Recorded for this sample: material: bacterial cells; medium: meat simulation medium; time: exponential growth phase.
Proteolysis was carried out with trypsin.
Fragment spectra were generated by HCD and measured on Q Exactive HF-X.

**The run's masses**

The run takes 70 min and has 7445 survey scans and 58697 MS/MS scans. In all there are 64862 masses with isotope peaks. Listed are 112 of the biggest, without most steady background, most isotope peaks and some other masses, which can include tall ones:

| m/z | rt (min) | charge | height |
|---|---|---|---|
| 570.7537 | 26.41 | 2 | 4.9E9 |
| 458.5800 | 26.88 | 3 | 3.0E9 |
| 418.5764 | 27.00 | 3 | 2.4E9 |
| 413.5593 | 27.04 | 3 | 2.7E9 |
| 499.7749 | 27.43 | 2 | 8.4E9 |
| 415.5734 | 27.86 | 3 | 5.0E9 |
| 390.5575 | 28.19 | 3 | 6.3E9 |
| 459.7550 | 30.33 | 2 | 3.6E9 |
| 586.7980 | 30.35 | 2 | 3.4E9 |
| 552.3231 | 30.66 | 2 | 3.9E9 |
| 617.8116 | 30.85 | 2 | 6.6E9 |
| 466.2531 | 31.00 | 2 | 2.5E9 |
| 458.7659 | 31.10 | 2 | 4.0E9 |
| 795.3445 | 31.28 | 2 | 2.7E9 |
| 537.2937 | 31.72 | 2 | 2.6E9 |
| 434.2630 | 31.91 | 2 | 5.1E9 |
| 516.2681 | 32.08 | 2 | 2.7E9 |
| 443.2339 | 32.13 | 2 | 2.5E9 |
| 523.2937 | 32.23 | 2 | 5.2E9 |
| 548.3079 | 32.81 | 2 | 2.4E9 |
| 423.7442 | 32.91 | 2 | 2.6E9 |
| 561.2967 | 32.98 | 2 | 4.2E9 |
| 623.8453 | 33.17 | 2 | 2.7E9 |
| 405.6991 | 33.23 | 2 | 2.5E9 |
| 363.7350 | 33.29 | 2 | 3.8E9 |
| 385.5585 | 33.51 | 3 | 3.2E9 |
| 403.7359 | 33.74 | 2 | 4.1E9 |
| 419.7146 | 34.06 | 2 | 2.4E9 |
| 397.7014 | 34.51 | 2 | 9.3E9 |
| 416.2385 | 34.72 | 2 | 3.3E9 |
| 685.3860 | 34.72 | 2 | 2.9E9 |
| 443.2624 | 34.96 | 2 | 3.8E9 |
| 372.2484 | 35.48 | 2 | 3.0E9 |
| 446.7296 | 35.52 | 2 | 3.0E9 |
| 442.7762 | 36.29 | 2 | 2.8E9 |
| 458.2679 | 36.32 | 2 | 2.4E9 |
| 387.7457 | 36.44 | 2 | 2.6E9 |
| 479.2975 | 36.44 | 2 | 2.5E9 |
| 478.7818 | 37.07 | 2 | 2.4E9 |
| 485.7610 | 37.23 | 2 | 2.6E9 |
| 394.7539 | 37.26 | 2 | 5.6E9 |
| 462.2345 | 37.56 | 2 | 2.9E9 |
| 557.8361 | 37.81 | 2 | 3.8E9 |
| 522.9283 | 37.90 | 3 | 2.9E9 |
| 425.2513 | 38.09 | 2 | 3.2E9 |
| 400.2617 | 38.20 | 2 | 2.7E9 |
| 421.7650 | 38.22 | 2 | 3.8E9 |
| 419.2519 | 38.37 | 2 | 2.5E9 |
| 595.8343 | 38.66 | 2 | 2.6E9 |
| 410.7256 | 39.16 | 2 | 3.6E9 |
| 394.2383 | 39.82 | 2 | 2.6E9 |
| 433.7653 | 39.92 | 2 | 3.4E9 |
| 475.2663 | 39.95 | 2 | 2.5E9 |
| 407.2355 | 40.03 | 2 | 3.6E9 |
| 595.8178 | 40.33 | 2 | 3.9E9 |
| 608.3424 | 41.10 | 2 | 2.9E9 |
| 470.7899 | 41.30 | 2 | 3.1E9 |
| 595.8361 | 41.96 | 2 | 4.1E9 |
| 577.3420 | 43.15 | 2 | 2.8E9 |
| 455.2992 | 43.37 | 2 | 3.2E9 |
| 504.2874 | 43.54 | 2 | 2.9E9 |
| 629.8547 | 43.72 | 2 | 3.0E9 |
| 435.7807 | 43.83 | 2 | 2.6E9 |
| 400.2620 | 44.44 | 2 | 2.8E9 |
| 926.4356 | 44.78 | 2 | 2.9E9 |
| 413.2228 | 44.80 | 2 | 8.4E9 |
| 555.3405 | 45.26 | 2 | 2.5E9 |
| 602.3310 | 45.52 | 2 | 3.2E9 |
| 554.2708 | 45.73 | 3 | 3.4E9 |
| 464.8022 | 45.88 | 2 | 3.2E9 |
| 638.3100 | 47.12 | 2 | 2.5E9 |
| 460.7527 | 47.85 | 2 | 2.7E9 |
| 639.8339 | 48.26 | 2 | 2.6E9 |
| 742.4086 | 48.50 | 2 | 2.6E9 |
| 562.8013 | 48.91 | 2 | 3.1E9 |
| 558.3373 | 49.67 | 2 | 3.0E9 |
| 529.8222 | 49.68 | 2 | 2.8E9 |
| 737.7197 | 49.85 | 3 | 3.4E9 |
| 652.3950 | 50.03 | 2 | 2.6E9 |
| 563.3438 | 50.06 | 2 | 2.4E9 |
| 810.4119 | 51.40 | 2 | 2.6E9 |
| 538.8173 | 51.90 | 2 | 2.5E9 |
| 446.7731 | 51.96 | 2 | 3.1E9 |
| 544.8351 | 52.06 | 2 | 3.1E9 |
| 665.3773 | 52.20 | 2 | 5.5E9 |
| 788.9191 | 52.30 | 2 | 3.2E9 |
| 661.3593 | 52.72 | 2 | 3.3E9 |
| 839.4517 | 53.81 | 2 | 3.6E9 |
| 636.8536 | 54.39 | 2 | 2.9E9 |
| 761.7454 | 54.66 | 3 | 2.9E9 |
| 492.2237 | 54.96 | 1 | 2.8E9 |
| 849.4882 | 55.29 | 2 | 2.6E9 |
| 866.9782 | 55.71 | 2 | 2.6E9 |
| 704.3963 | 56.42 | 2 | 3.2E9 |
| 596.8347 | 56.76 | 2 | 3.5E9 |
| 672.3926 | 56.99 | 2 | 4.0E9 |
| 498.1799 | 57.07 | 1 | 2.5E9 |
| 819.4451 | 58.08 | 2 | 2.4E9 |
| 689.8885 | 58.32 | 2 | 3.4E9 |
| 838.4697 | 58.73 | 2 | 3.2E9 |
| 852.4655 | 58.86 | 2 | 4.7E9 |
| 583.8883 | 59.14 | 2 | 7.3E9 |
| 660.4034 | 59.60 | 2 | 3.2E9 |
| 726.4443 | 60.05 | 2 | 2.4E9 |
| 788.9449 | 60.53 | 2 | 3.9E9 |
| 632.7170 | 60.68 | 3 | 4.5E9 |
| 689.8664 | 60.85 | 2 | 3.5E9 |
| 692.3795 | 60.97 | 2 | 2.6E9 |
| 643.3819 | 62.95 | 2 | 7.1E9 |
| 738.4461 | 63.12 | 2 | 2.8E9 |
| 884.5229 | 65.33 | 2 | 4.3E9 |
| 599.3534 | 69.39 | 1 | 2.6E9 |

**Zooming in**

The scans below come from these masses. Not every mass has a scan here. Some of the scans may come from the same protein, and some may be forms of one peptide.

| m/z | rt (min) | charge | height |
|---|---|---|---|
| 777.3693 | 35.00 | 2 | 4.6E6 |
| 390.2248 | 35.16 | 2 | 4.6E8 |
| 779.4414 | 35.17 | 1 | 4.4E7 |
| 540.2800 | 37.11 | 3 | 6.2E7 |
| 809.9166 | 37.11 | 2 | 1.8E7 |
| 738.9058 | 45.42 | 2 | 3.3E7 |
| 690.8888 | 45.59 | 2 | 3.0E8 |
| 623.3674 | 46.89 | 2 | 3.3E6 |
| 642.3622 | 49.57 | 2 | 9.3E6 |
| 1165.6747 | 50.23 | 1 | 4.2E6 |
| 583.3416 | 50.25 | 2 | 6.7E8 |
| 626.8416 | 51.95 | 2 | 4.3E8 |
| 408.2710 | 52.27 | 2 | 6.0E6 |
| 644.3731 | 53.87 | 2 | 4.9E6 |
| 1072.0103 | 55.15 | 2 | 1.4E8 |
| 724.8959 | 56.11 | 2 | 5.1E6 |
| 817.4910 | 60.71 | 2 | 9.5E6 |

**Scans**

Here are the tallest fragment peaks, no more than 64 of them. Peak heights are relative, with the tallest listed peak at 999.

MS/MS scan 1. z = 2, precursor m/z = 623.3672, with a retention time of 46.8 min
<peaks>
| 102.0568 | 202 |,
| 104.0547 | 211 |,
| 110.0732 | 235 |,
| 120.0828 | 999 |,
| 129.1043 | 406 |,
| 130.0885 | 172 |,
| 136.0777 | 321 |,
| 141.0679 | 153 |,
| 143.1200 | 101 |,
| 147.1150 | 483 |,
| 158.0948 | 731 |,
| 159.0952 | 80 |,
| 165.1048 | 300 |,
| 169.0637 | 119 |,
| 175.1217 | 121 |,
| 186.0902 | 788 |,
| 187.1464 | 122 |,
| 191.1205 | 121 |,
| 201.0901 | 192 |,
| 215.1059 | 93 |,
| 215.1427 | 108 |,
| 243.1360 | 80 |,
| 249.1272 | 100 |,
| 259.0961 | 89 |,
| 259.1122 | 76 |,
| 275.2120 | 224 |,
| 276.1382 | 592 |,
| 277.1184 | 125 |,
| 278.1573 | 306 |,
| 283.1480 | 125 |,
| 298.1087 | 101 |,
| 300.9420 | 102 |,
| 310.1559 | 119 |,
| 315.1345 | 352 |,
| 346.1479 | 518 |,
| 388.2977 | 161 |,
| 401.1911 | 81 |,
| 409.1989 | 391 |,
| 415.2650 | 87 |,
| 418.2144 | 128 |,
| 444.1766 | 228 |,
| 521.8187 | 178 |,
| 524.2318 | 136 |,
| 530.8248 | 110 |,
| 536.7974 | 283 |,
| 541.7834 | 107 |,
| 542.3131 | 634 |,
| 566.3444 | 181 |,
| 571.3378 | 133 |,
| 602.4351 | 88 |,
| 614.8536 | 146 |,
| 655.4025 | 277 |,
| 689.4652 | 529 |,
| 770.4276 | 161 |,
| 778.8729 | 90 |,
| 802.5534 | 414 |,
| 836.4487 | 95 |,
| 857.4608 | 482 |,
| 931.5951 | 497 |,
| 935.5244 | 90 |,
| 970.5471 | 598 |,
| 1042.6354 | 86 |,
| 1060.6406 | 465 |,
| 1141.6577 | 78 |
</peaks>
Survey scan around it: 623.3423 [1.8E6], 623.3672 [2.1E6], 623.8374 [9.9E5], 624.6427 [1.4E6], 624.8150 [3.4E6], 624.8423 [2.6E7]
Likeliest peptide: NAEEISTIIKK [very high]
Source protein: ATP synthase subunit alpha (atpA, A0A1D2K0N9)
Fragment ions:
102.0568  immonium E
129.1043  y1-H2O+
130.0885  y1-NH3+
147.1150  y1+
158.0948  a2+
169.0637  b2-NH3+
186.0902  b2+
275.2120  y2+
298.1087  b3-NH3+
315.1345  b3+
388.2977  y3+
444.1766  b4+
521.8187  y9-H2O++
530.8248  y9++
566.3444  y10++
602.4351  y5+
614.8536  prec-NH3++
689.4652  y6+
802.5534  y7+
931.5951  y8+
1042.6354  y9-H2O+
1060.6406  y9+

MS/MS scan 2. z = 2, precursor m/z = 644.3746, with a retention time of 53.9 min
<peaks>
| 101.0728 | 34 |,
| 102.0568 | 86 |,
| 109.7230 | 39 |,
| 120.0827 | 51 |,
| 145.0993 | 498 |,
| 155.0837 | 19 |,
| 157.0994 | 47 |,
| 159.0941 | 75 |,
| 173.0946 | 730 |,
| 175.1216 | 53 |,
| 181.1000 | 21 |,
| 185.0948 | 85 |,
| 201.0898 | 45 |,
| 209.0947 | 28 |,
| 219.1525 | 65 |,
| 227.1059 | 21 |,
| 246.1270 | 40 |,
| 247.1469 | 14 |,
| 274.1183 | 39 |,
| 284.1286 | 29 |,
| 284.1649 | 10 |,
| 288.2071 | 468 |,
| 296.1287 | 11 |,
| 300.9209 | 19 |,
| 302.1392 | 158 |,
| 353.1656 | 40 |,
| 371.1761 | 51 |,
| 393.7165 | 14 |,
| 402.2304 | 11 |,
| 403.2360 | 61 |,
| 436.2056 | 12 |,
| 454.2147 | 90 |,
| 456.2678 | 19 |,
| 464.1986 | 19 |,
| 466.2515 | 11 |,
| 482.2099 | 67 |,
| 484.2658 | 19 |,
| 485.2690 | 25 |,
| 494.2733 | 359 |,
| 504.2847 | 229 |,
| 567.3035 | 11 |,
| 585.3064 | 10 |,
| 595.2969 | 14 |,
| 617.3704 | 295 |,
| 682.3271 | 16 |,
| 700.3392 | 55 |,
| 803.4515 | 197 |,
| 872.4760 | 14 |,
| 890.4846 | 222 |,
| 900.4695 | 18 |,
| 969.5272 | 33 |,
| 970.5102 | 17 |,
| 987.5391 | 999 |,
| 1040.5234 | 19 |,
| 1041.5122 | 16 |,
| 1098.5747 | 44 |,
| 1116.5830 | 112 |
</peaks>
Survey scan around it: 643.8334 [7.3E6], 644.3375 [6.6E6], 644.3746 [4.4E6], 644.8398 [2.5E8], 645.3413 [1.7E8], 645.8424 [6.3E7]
Likeliest peptide: not identified

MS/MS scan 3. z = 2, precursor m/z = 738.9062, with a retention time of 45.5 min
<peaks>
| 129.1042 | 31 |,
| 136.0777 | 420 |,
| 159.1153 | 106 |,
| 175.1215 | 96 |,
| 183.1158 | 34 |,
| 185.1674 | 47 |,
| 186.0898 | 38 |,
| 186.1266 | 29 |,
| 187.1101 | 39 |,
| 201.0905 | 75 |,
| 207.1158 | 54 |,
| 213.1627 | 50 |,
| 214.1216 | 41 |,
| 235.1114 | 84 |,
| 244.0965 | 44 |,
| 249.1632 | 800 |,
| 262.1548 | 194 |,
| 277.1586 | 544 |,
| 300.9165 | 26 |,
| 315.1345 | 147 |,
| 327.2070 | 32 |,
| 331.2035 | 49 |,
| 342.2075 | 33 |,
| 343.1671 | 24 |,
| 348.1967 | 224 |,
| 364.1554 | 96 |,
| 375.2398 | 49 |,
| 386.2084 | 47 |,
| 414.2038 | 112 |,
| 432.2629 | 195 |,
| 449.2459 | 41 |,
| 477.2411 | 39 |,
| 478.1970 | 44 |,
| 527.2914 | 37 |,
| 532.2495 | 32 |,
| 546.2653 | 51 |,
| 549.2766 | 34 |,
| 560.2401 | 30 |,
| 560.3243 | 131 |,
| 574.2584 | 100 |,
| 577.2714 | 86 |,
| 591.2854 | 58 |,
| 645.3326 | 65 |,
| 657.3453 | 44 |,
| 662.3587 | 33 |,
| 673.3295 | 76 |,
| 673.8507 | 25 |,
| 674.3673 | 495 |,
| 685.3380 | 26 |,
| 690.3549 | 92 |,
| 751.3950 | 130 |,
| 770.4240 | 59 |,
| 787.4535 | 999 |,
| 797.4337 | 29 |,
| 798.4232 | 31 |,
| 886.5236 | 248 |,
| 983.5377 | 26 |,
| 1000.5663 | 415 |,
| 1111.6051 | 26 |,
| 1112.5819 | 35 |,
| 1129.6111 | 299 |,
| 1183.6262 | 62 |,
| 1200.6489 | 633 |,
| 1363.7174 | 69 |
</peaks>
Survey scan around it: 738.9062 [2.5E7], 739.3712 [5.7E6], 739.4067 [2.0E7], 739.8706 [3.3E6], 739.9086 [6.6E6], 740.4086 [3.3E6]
Likeliest peptide: IYAENVLNQGISR [very high]
Source protein: S-ribosylhomocysteine lyase (luxS, A0A1D2LQ15)
Fragment ions:
136.0777  immonium Y
175.1215  y1+
185.1674  internal VL-CO
186.0898  internal QG
186.1266  internal NV-CO
201.0905  internal AE
207.1158  internal YA-CO
213.1627  internal VL
214.1216  internal NV
235.1114  internal YA
244.0965  internal EN
249.1632  a2+
262.1548  y2+
277.1586  b2+
315.1345  internal AEN
327.2070  internal NVL
343.1671  internal ENV
348.1967  b3+
364.1554  internal YAE
375.2398  y3+
386.2084  internal QGIS
414.2038  internal AENV
432.2629  y4+
449.2459  a4+
477.2411  b4+
478.1970  internal YAEN
560.3243  y5+
574.2584  b5-NH3+
591.2854  b5+
657.3453  y6-NH3+
662.3587  a6+
673.3295  b6-NH3+
673.8507  y12-NH3++
674.3673  y6+
690.3549  b6+
770.4240  y7-NH3+
787.4535  y7+
886.5236  y8+
983.5377  y9-NH3+
1000.5663  y9+
1111.6051  y10-H2O+
1112.5819  y10-NH3+
1129.6111  y10+
1183.6262  y11-NH3+
1200.6489  y11+
1363.7174  y12+

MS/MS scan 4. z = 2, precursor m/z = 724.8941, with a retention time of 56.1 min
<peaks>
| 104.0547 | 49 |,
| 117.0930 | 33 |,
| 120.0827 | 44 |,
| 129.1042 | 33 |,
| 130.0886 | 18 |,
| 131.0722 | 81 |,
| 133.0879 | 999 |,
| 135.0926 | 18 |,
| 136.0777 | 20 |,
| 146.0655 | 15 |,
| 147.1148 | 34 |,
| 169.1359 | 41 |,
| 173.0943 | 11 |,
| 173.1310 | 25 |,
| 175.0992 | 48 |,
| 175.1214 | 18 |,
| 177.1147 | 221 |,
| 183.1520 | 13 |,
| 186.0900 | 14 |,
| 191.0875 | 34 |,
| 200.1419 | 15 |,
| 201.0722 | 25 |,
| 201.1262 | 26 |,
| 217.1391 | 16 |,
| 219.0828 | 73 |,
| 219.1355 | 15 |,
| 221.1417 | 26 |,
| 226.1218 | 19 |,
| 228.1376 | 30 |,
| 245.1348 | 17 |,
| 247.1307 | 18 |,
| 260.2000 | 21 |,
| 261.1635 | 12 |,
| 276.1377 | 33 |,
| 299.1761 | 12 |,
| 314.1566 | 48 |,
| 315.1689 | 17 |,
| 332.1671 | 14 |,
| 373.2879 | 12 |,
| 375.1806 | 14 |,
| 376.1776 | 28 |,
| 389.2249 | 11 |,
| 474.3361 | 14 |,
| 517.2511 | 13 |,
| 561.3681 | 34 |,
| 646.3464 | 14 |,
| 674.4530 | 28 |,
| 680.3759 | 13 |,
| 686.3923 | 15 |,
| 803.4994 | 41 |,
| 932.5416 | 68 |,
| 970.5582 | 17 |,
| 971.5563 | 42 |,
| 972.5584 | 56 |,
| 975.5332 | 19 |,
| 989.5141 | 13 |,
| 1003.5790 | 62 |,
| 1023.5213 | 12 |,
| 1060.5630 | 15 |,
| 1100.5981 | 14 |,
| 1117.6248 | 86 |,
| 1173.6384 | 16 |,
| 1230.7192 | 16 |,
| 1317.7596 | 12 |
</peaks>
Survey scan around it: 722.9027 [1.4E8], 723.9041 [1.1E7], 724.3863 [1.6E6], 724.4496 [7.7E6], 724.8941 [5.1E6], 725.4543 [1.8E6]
Likeliest peptide: MSINAEEISTIIK [high]
Source protein: ATP synthase subunit alpha (atpA, A0A1D2K0N9)
Fragment ions:
104.0547  immonium M
129.1042  y1-H2O+
130.0886  y1-NH3+
147.1148  y1+
191.0875  a2+
201.0722  b2-H2O+
219.0828  b2+
260.2000  y2+
299.1761  internal INA
314.1566  b3-H2O+
315.1689  internal SIN
332.1671  b3+
373.2879  y3+
474.3361  y4+
517.2511  b5+
561.3681  y5+
674.4530  y6+
803.4994  y7+
932.5416  y8+
1003.5790  y9+
1100.5981  y10-NH3+
1117.6248  y10+
1230.7192  y11+

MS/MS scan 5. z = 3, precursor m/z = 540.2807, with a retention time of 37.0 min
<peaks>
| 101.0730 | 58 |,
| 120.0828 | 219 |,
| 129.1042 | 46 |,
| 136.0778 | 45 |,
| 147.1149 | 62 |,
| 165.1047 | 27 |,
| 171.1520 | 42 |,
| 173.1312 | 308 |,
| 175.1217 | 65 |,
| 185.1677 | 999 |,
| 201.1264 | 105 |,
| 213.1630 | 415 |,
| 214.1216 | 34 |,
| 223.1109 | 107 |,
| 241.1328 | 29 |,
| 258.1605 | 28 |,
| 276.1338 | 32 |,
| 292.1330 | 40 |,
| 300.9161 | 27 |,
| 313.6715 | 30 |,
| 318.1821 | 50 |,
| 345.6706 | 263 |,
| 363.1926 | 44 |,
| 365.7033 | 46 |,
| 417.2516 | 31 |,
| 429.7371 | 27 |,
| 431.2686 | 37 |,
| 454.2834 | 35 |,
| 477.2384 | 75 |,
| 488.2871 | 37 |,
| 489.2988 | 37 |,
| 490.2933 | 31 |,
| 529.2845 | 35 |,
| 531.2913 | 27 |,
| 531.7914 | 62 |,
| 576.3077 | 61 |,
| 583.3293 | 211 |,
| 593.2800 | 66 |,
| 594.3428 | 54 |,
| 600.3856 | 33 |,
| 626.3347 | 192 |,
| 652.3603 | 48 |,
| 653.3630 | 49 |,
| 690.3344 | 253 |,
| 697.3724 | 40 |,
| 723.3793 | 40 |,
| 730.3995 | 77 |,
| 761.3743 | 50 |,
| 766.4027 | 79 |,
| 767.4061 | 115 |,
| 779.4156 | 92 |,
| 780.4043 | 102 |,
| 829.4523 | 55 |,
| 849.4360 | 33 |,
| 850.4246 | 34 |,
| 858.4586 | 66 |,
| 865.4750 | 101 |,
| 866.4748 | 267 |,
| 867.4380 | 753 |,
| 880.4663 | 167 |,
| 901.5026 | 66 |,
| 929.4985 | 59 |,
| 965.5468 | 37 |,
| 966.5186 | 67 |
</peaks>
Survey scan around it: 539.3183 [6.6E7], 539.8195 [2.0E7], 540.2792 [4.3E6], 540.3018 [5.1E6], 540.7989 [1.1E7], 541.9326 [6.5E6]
Likeliest peptide: TRPVEFQAPGVM(+15.99)DR [very high]
Source protein: ATP synthase subunit alpha (atpA, A0A1D2K0N9)
Fragment ions:
101.0730  immonium Q
120.0828  immonium F
175.1217  y1+
241.1328  b2-NH3+
258.1605  b2+
313.6715  y6-CH4SO++
345.6706  y6++
365.7033  b6++
429.7371  b7++
454.2834  b4+
529.2845  y5-CH4SO+
583.3293  b5+
593.2800  y5+
626.3347  y6-CH4SO+
690.3344  y6+
697.3724  y7-CH4SO+
730.3995  b6+
761.3743  y7+
858.4586  b7+
901.5026  a8+
929.4985  b8+
Likely also present: LVSGFVNSEK [z=2] - y1+ 147.1149, b2+ 213.1630, y3+ 363.1926, y4+ 477.2384, y5+ 576.3077, y6+ 723.3793, y7+ 780.4043, y8+ 867.4380

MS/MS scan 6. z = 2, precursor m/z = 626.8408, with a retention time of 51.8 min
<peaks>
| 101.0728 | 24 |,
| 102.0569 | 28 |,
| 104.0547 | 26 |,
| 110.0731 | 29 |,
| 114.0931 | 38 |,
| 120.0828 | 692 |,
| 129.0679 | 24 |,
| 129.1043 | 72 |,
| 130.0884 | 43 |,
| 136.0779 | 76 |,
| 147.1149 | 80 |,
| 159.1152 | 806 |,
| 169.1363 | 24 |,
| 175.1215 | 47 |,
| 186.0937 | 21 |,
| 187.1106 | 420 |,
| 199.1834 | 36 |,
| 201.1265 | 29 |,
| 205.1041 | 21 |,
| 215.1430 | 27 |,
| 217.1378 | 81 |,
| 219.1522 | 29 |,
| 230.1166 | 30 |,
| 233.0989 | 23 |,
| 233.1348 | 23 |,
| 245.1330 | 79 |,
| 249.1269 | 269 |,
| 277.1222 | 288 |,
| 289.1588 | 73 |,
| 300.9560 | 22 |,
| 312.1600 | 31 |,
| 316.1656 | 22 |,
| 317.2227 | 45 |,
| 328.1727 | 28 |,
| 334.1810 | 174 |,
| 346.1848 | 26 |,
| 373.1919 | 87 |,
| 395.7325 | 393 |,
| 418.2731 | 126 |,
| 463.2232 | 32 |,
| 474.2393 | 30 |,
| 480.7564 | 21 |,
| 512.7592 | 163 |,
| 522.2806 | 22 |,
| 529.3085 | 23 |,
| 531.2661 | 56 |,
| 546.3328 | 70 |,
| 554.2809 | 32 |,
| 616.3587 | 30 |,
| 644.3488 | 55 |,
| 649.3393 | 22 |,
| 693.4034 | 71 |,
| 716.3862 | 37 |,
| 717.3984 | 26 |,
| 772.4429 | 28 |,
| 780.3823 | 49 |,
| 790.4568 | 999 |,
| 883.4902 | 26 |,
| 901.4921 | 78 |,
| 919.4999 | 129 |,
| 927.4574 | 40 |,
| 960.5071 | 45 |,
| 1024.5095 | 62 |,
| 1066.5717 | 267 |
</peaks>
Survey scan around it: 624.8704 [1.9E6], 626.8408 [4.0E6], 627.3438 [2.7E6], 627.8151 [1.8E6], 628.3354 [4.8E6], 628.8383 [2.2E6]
Likeliest peptide: SVFEPFQTGIK [very high]
Source protein: ATP synthase subunit alpha (atpA, A0A1D2K0N9)
Fragment ions:
101.0728  immonium Q
102.0569  immonium E
120.0828  immonium F
129.1043  y1-H2O+
130.0884  y1-NH3+
147.1149  y1+
159.1152  a2+
187.1106  b2+
217.1378  internal PF-CO
230.1166  internal QT
245.1330  internal PF
249.1269  internal FE-CO
277.1222  internal FE
317.2227  y3+
334.1810  b3+
373.1919  internal PFQ
395.7325  y7++
418.2731  y4+
463.2232  b4+
474.2393  internal PFQT
529.3085  y5-NH3+
531.2661  internal PFQTG
546.3328  y5+
644.3488  internal PFQTGI
693.4034  y6+
772.4429  y7-H2O+
790.4568  y7+
901.4921  y8-H2O+
919.4999  y8+
1066.5717  y9+

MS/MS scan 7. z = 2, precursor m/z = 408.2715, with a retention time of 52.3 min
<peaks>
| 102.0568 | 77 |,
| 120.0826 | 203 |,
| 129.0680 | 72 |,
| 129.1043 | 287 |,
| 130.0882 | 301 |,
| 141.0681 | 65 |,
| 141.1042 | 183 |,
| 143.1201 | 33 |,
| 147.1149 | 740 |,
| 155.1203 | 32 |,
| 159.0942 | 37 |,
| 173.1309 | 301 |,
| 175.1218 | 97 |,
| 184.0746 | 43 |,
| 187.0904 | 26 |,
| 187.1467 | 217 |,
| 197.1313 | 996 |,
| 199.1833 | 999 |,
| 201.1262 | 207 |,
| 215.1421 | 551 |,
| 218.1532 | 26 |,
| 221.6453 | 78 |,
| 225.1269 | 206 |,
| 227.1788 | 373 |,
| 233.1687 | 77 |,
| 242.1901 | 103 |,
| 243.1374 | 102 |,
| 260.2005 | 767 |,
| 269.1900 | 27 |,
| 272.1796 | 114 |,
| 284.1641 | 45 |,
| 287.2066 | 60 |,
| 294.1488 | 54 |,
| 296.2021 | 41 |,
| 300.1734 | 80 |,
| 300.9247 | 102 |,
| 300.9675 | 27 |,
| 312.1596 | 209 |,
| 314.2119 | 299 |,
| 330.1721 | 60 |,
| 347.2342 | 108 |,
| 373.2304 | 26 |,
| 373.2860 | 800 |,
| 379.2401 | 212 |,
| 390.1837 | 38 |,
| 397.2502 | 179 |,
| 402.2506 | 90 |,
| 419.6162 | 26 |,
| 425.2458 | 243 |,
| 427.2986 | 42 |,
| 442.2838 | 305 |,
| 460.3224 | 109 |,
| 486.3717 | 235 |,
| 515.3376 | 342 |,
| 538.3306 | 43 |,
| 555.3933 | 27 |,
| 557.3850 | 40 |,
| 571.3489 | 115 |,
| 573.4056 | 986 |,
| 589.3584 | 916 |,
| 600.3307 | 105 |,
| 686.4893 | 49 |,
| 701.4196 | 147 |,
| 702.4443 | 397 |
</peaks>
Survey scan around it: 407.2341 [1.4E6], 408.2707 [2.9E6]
Likeliest peptide: ELSLLLK [very high]
Source protein: ATP synthase subunit alpha (atpA, A0A1D2K0N9)
Fragment ions:
102.0568  a1+
129.1043  y1-H2O+
130.0882  y1-NH3+
147.1149  y1+
215.1421  a2+
225.1269  b2-H2O+
242.1901  y2-H2O+
243.1374  b2+
260.2005  y2+
287.2066  y5++
296.2021  internal LSL-H2O
312.1596  b3-H2O+
314.2119  internal LSL
330.1721  b3+
373.2860  y3+
425.2458  b4-H2O+
427.2986  internal LSLL
486.3717  y4+
538.3306  b5-H2O+
555.3933  y5-H2O+
573.4056  y5+
686.4893  y6+

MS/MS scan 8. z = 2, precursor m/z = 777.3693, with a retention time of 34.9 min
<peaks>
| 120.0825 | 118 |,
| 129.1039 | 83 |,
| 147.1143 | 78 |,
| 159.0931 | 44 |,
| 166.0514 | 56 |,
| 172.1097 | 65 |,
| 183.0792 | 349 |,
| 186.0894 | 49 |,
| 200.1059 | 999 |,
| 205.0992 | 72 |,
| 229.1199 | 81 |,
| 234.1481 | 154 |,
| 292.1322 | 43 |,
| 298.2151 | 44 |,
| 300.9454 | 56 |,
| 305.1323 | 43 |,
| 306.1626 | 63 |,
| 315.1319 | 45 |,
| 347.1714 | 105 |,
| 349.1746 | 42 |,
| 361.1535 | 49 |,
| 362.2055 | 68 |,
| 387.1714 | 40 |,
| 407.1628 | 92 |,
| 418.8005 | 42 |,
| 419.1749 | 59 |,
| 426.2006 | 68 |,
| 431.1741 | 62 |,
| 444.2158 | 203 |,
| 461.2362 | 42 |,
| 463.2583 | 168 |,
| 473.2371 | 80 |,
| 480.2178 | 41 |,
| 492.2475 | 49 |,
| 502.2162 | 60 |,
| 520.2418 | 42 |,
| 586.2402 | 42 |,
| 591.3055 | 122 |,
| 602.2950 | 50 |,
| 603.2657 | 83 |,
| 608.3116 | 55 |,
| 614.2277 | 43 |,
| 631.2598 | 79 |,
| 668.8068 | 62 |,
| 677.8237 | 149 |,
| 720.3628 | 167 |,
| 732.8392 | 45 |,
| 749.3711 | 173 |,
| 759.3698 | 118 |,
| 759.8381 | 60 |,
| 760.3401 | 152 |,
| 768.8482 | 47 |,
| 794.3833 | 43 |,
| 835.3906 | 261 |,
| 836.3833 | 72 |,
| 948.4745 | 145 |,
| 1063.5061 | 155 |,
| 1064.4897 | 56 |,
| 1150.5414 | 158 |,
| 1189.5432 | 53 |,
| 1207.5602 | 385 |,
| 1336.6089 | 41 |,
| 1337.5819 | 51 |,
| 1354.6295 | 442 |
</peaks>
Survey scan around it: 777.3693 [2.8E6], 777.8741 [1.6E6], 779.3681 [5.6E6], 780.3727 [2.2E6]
Likeliest peptide: AQFGSDLDEQTQSK [very high]
Source protein: ATP synthase subunit alpha (atpA, A0A1D2K0N9)
Fragment ions:
120.0825  immonium F
129.1039  y1-H2O+
147.1143  y1+
172.1097  a2+
183.0792  b2-NH3+
200.1059  b2+
205.0992  internal FG
229.1199  internal DL
234.1481  y2+
292.1322  internal FGS
347.1714  b3+
362.2055  y3+
387.1714  b4-NH3+
407.1628  internal FGSD
463.2583  y4+
668.8068  y12-H2O++
677.8237  y12++
720.3628  y6+
732.8392  y13-H2O++
768.8482  prec-NH3++
835.3906  y7+
948.4745  y8+
1063.5061  y9+
1150.5414  y10+
1189.5432  y11-H2O+
1207.5602  y11+
1336.6089  y12-H2O+
1354.6295  y12+

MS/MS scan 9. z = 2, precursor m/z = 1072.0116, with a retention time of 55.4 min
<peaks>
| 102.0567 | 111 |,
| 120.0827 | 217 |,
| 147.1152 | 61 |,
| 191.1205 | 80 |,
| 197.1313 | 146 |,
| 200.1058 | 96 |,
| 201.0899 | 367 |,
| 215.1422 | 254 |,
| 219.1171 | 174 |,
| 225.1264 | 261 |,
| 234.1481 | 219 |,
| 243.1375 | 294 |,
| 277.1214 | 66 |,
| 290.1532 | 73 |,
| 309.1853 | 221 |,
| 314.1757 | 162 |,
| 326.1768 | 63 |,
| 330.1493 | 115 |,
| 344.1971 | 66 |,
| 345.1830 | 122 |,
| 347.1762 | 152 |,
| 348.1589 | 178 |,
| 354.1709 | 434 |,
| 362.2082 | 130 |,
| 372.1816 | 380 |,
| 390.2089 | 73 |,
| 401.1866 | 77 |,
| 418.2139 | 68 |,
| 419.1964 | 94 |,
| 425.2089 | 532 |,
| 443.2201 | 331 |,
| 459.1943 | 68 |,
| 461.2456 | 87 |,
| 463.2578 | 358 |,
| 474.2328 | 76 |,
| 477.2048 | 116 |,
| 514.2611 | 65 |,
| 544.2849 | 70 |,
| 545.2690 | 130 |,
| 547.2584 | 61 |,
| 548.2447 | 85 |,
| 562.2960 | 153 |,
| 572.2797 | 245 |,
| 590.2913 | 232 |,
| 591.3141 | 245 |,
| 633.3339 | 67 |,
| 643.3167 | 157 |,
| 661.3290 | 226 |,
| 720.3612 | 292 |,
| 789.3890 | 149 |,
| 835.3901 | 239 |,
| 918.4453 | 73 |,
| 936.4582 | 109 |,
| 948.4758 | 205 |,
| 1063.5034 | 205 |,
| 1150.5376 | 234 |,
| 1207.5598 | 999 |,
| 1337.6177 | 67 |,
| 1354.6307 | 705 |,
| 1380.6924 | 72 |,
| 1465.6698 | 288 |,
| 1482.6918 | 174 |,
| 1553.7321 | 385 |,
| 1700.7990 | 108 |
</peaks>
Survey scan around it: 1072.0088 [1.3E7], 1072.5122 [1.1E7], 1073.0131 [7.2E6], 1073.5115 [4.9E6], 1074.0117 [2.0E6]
Relative to scan 8, the neutral mass is about 589.28 Da heavier. Recurring here: that scan's y4+, y6+, y7+, y8+, y9+, y10+, y11+ and y12+. Moved by the same mass: scan 8's b2+ to 789.3890 (b7+ here), b3+ to 936.4582 (b8+ here).
Likeliest peptide: ELEAFAQFGSDLDEQTQSK [very high]
Source protein: ATP synthase subunit alpha (atpA, A0A1D2K0N9)
Fragment ions:
102.0567  a1+
120.0827  immonium F
147.1152  y1+
191.1205  internal AF-CO
200.1058  internal AQ
201.0899  internal EA
215.1422  a2+
219.1171  internal AF
225.1264  b2-H2O+
234.1481  y2+
243.1375  b2+
290.1532  internal AFA
314.1757  internal LEA
330.1493  internal EAF-H2O
344.1971  y3-H2O+
345.1830  y3-NH3+
347.1762  internal FAQ
348.1589  internal EAF
354.1709  b3-H2O+
362.2082  y3+
372.1816  b3+
418.2139  internal AFAQ
419.1964  internal EAFA
425.2089  b4-H2O+
443.2201  b4+
461.2456  internal LEAF
463.2578  y4+
562.2960  a5+
572.2797  b5-H2O+
590.2913  b5+
591.3141  y5+
633.3339  a6+
643.3167  b6-H2O+
661.3290  b6+
720.3612  y6+
789.3890  b7+
835.3901  y7+
918.4453  b8-H2O+
936.4582  b8+
948.4758  y8+
1063.5034  y9+
1150.5376  y10+
1207.5598  y11+
1354.6307  y12+
1465.6698  y13-NH3+
1482.6918  y13+
1553.7321  y14+
1700.7990  y15+

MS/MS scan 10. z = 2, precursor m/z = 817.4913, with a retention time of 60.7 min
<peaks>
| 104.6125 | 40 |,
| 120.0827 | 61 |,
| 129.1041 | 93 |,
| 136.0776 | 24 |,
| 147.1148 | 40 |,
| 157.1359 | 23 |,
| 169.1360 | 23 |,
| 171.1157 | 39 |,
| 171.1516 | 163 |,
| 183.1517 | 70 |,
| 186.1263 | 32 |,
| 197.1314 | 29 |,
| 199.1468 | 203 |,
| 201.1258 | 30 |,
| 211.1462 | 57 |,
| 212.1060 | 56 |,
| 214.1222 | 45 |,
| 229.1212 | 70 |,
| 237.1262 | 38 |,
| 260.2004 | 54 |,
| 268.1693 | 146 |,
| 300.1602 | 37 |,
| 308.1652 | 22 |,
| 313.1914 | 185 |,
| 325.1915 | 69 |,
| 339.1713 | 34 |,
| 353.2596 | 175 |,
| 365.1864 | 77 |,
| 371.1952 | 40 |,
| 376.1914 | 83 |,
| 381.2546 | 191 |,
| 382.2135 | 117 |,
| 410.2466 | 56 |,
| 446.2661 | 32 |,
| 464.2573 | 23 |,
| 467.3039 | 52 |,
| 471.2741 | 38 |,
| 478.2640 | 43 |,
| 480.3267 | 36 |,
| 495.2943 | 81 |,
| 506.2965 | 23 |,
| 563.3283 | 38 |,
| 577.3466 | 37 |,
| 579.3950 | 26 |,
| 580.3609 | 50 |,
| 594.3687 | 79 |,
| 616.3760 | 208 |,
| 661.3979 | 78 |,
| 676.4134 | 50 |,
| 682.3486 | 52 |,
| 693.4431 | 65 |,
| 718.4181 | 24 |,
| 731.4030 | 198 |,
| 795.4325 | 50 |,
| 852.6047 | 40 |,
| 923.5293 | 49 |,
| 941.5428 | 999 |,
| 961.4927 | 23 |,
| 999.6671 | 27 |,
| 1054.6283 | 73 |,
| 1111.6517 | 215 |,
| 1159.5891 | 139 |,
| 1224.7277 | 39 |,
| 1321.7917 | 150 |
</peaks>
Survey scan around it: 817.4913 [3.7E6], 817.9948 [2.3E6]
Likeliest peptide: VVNPLGIPIDGLGEIK [very high]
Source protein: ATP synthase subunit alpha (atpA, A0A1D2K0N9)
Fragment ions:
129.1041  y1-H2O+
147.1148  y1+
171.1157  internal LG
171.1516  a2+
183.1517  internal PL-CO
186.1263  internal VN-CO
199.1468  b2+
201.1258  internal ID-CO
211.1462  internal PL
212.1060  internal NP
214.1222  internal VN
229.1212  internal ID
260.2004  y2+
268.1693  internal PLG
300.1602  internal LGE
313.1914  b3+
325.1915  internal NPL
381.2546  internal PLGI
382.2135  internal NPLG
410.2466  b4+
446.2661  y4+
471.2741  y9++
563.3283  b6-NH3+
616.3760  y6+
661.3979  y13++
676.4134  b7-NH3+
693.4431  b7+
718.4181  y14++
731.4030  y7+
923.5293  y9-H2O+
941.5428  y9+
1054.6283  y10+
1111.6517  y11+
1224.7277  y12+
1321.7917  y13+

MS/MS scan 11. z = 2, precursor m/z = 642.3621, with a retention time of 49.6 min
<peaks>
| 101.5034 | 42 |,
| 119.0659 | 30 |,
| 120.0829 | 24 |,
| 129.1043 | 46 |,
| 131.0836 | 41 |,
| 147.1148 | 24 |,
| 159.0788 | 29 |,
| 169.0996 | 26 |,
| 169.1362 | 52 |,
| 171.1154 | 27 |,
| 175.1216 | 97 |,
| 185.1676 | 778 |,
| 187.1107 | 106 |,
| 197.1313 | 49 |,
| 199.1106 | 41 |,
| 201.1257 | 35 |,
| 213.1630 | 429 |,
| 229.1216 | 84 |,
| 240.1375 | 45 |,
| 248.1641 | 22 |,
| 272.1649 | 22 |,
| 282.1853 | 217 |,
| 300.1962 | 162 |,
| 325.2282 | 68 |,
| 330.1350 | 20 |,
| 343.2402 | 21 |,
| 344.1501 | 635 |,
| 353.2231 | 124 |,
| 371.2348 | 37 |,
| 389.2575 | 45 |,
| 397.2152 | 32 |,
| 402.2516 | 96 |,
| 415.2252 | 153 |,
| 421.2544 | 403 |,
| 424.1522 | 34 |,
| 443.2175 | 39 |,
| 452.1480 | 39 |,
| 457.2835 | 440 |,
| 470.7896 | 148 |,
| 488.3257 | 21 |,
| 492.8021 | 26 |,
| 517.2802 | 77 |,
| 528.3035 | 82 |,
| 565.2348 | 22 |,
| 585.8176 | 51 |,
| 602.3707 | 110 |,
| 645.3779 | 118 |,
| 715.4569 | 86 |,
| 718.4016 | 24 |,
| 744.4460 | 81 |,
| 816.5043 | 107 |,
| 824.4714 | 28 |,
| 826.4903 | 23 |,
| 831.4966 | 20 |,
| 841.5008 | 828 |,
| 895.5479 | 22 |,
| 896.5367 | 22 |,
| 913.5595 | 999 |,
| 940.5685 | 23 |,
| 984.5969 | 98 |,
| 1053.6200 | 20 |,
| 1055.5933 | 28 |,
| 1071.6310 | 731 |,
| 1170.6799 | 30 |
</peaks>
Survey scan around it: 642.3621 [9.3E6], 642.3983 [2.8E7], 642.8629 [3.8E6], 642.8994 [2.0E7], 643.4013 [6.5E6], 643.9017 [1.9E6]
Likeliest peptide: LDDVPVKDINR [very high]
Source protein: ATP synthase subunit alpha (atpA, A0A1D2K0N9)
Fragment ions:
175.1216  y1+
201.1257  a2+
229.1216  b2+
325.2282  internal PVK
330.1350  internal DDV
344.1501  b3+
402.2516  y3+
415.2252  a4+
421.2544  y7++
443.2175  b4+
470.7896  y8++
517.2802  y4+
528.3035  y9++
585.8176  y10++
645.3779  y5+
744.4460  y6+
824.4714  y7-NH3+
841.5008  y7+
940.5685  y8+
1055.5933  y9+

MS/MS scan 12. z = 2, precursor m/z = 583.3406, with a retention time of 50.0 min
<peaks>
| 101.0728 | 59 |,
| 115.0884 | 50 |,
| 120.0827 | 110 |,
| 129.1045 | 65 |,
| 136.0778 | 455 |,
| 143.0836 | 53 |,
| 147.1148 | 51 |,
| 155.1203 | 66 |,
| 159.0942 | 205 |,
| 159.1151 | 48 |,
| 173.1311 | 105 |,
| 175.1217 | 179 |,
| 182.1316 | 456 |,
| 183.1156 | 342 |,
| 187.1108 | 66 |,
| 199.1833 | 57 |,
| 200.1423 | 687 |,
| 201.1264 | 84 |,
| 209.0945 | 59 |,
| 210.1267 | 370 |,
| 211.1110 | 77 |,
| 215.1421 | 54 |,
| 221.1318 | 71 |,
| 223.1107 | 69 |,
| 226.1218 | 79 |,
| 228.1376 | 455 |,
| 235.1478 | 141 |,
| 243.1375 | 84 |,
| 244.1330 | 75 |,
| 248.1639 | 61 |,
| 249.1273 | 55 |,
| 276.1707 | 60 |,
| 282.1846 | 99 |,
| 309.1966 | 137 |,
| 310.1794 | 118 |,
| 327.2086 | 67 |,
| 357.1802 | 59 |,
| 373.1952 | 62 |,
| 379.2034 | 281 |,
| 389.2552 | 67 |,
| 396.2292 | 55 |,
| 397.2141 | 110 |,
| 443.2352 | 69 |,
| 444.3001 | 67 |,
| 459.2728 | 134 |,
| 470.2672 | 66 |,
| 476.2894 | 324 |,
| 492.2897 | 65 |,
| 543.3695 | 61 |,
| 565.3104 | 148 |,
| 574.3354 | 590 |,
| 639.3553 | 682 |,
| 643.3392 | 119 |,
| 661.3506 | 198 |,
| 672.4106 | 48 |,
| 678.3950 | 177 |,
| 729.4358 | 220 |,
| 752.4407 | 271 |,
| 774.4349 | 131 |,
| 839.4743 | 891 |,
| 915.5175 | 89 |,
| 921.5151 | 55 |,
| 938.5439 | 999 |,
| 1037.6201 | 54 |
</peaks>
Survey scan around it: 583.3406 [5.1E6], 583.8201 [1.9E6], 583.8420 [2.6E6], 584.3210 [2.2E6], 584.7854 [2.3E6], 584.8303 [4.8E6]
Likeliest peptide: QVVSLYSLTR [very high]
Source protein: ATP synthase subunit alpha (atpA, A0A1D2K0N9)
Fragment ions:
101.0728  a1+
136.0778  immonium Y
159.1151  internal VS-CO
173.1311  internal SL-CO
175.1217  y1+
183.1156  internal SL-H2O
187.1108  internal VS
200.1423  a2+
201.1264  internal SL
210.1267  b2-H2O+
211.1110  b2-NH3+
215.1421  internal LT
228.1376  b2+
276.1707  y2+
309.1966  b3-H2O+
310.1794  b3-NH3+
327.2086  b3+
389.2552  y3+
396.2292  b4-H2O+
397.2141  b4-NH3+
476.2894  y4+
574.3354  prec-H2O++
639.3553  y5+
752.4407  y6+
839.4743  y7+
921.5151  y8-NH3+
938.5439  y8+
1037.6201  y9+

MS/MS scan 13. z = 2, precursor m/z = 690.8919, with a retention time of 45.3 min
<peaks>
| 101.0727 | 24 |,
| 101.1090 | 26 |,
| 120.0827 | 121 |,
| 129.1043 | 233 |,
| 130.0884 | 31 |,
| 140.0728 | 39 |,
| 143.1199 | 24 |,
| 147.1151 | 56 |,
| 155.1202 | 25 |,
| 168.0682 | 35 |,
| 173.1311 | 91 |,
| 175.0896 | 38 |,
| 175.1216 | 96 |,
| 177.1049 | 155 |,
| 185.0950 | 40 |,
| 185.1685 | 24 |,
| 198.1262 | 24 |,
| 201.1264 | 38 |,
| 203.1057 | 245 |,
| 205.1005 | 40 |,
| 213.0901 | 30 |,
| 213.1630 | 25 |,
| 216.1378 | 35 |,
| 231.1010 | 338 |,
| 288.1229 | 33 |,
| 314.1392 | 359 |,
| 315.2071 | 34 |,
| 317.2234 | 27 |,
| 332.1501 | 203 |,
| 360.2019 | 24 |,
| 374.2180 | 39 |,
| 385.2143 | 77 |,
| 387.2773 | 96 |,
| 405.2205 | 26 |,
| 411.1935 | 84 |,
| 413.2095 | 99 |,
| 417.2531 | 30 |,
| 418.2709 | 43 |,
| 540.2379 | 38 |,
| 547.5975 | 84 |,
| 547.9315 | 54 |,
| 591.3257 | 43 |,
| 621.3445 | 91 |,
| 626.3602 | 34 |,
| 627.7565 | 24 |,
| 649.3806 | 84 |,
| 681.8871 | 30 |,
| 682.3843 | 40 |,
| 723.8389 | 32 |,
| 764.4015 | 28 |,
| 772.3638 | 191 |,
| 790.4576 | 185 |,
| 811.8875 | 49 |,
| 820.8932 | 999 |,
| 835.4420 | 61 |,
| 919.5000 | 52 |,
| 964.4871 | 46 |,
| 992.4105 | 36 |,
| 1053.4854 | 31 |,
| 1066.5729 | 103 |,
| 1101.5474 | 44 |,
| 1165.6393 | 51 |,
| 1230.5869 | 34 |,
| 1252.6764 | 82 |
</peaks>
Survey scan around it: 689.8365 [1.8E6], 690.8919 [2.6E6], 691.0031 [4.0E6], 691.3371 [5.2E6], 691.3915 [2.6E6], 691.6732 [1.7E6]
Against scan 6, the neutral mass is about 128.10 Da heavier. Recurring here: that scan's y1+, y3+, y4+, y7+, y8+ and y9+. Moved by the same mass: scan 6's b2+ to 315.2071 (b3+ here), b4+ to 591.3257 (b5+ here).
Likeliest peptide: KSVFEPFQTGIK [very high]
Source protein: ATP synthase subunit alpha (atpA, A0A1D2K0N9)
Fragment ions:
101.0727  immonium Q
101.1090  a1+
120.0827  immonium F
129.1043  y1-H2O+
130.0884  y1-NH3+
147.1151  y1+
198.1262  b2-H2O+
216.1378  b2+
315.2071  b3+
317.2234  y3+
418.2709  y4+
591.3257  b5+
681.8871  prec-H2O++
682.3843  prec-H2O++ iso1
790.4576  y7+
835.4420  b7+
919.5000  y8+
1066.5729  y9+
1165.6393  y10+
1252.6764  y11+

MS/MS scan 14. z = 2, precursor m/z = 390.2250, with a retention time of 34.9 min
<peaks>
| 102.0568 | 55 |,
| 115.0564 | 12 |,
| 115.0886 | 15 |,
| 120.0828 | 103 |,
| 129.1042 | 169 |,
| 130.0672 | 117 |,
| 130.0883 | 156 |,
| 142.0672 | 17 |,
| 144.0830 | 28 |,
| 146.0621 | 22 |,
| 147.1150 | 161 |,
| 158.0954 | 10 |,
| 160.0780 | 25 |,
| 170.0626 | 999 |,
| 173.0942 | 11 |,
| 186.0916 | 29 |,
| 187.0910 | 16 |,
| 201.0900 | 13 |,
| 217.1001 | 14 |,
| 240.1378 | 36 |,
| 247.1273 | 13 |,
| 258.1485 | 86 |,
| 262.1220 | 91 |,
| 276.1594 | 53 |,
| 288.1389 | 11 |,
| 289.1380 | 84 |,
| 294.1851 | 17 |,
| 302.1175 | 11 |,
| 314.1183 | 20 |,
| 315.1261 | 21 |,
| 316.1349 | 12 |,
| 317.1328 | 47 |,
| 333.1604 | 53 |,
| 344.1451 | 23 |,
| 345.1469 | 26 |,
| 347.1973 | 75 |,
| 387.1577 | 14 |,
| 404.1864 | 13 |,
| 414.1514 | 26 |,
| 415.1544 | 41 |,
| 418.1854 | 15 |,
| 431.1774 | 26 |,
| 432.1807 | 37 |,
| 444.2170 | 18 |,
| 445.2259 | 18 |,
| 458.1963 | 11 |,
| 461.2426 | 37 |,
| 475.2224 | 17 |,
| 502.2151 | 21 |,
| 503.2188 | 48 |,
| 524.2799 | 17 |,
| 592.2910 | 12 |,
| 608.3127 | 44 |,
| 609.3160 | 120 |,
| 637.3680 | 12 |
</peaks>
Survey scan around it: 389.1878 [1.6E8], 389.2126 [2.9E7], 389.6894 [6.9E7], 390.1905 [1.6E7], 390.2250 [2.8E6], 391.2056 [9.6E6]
Likeliest peptide: AAITEFK [high]
Source protein: ATP synthase subunit alpha (atpA, A0A1D2K0N9)
Fragment ions:
115.0886  a2+
120.0828  immonium F
130.0883  y1-NH3+
147.1150  y1+
294.1851  y2+
524.2799  y4+
637.3680  y5+

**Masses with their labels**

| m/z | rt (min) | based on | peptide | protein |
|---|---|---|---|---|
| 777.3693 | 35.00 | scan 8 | AQFGSDLDEQTQSK | atpA |
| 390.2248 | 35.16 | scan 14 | AAITEFK | atpA |
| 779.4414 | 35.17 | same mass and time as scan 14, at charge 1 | AAITEFK | atpA |
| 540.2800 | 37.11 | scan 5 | TRPVEFQAPGVM(+15.99)DR | atpA |
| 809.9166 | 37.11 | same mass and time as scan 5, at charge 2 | TRPVEFQAPGVM(+15.99)DR | atpA |
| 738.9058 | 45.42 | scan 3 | IYAENVLNQGISR | luxS |
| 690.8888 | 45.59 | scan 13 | KSVFEPFQTGIK | atpA |
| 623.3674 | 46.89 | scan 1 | NAEEISTIIKK | atpA |
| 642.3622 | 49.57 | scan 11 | LDDVPVKDINR | atpA |
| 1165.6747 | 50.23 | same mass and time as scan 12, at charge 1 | QVVSLYSLTR | atpA |
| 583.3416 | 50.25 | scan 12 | QVVSLYSLTR | atpA |
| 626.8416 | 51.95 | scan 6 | SVFEPFQTGIK | atpA |
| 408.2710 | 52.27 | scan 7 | ELSLLLK | atpA |
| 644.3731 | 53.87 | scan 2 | unknown | - |
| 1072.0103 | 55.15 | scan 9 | ELEAFAQFGSDLDEQTQSK | atpA |
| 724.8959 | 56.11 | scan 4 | MSINAEEISTIIK | atpA |
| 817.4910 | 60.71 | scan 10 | VVNPLGIPIDGLGEIK | atpA |

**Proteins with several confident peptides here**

- Scans 1, 4, 5, 6, 7, 8, 9, 10, 11, 12, 13 and 14: 12 peptides of ATP synthase subunit alpha (atpA, A0A1D2K0N9). These scans cover residues 1-14, 107-122, 126-151, 272-278, 391-409, 433-442, 445-455 and 489-495 of its 503 residues.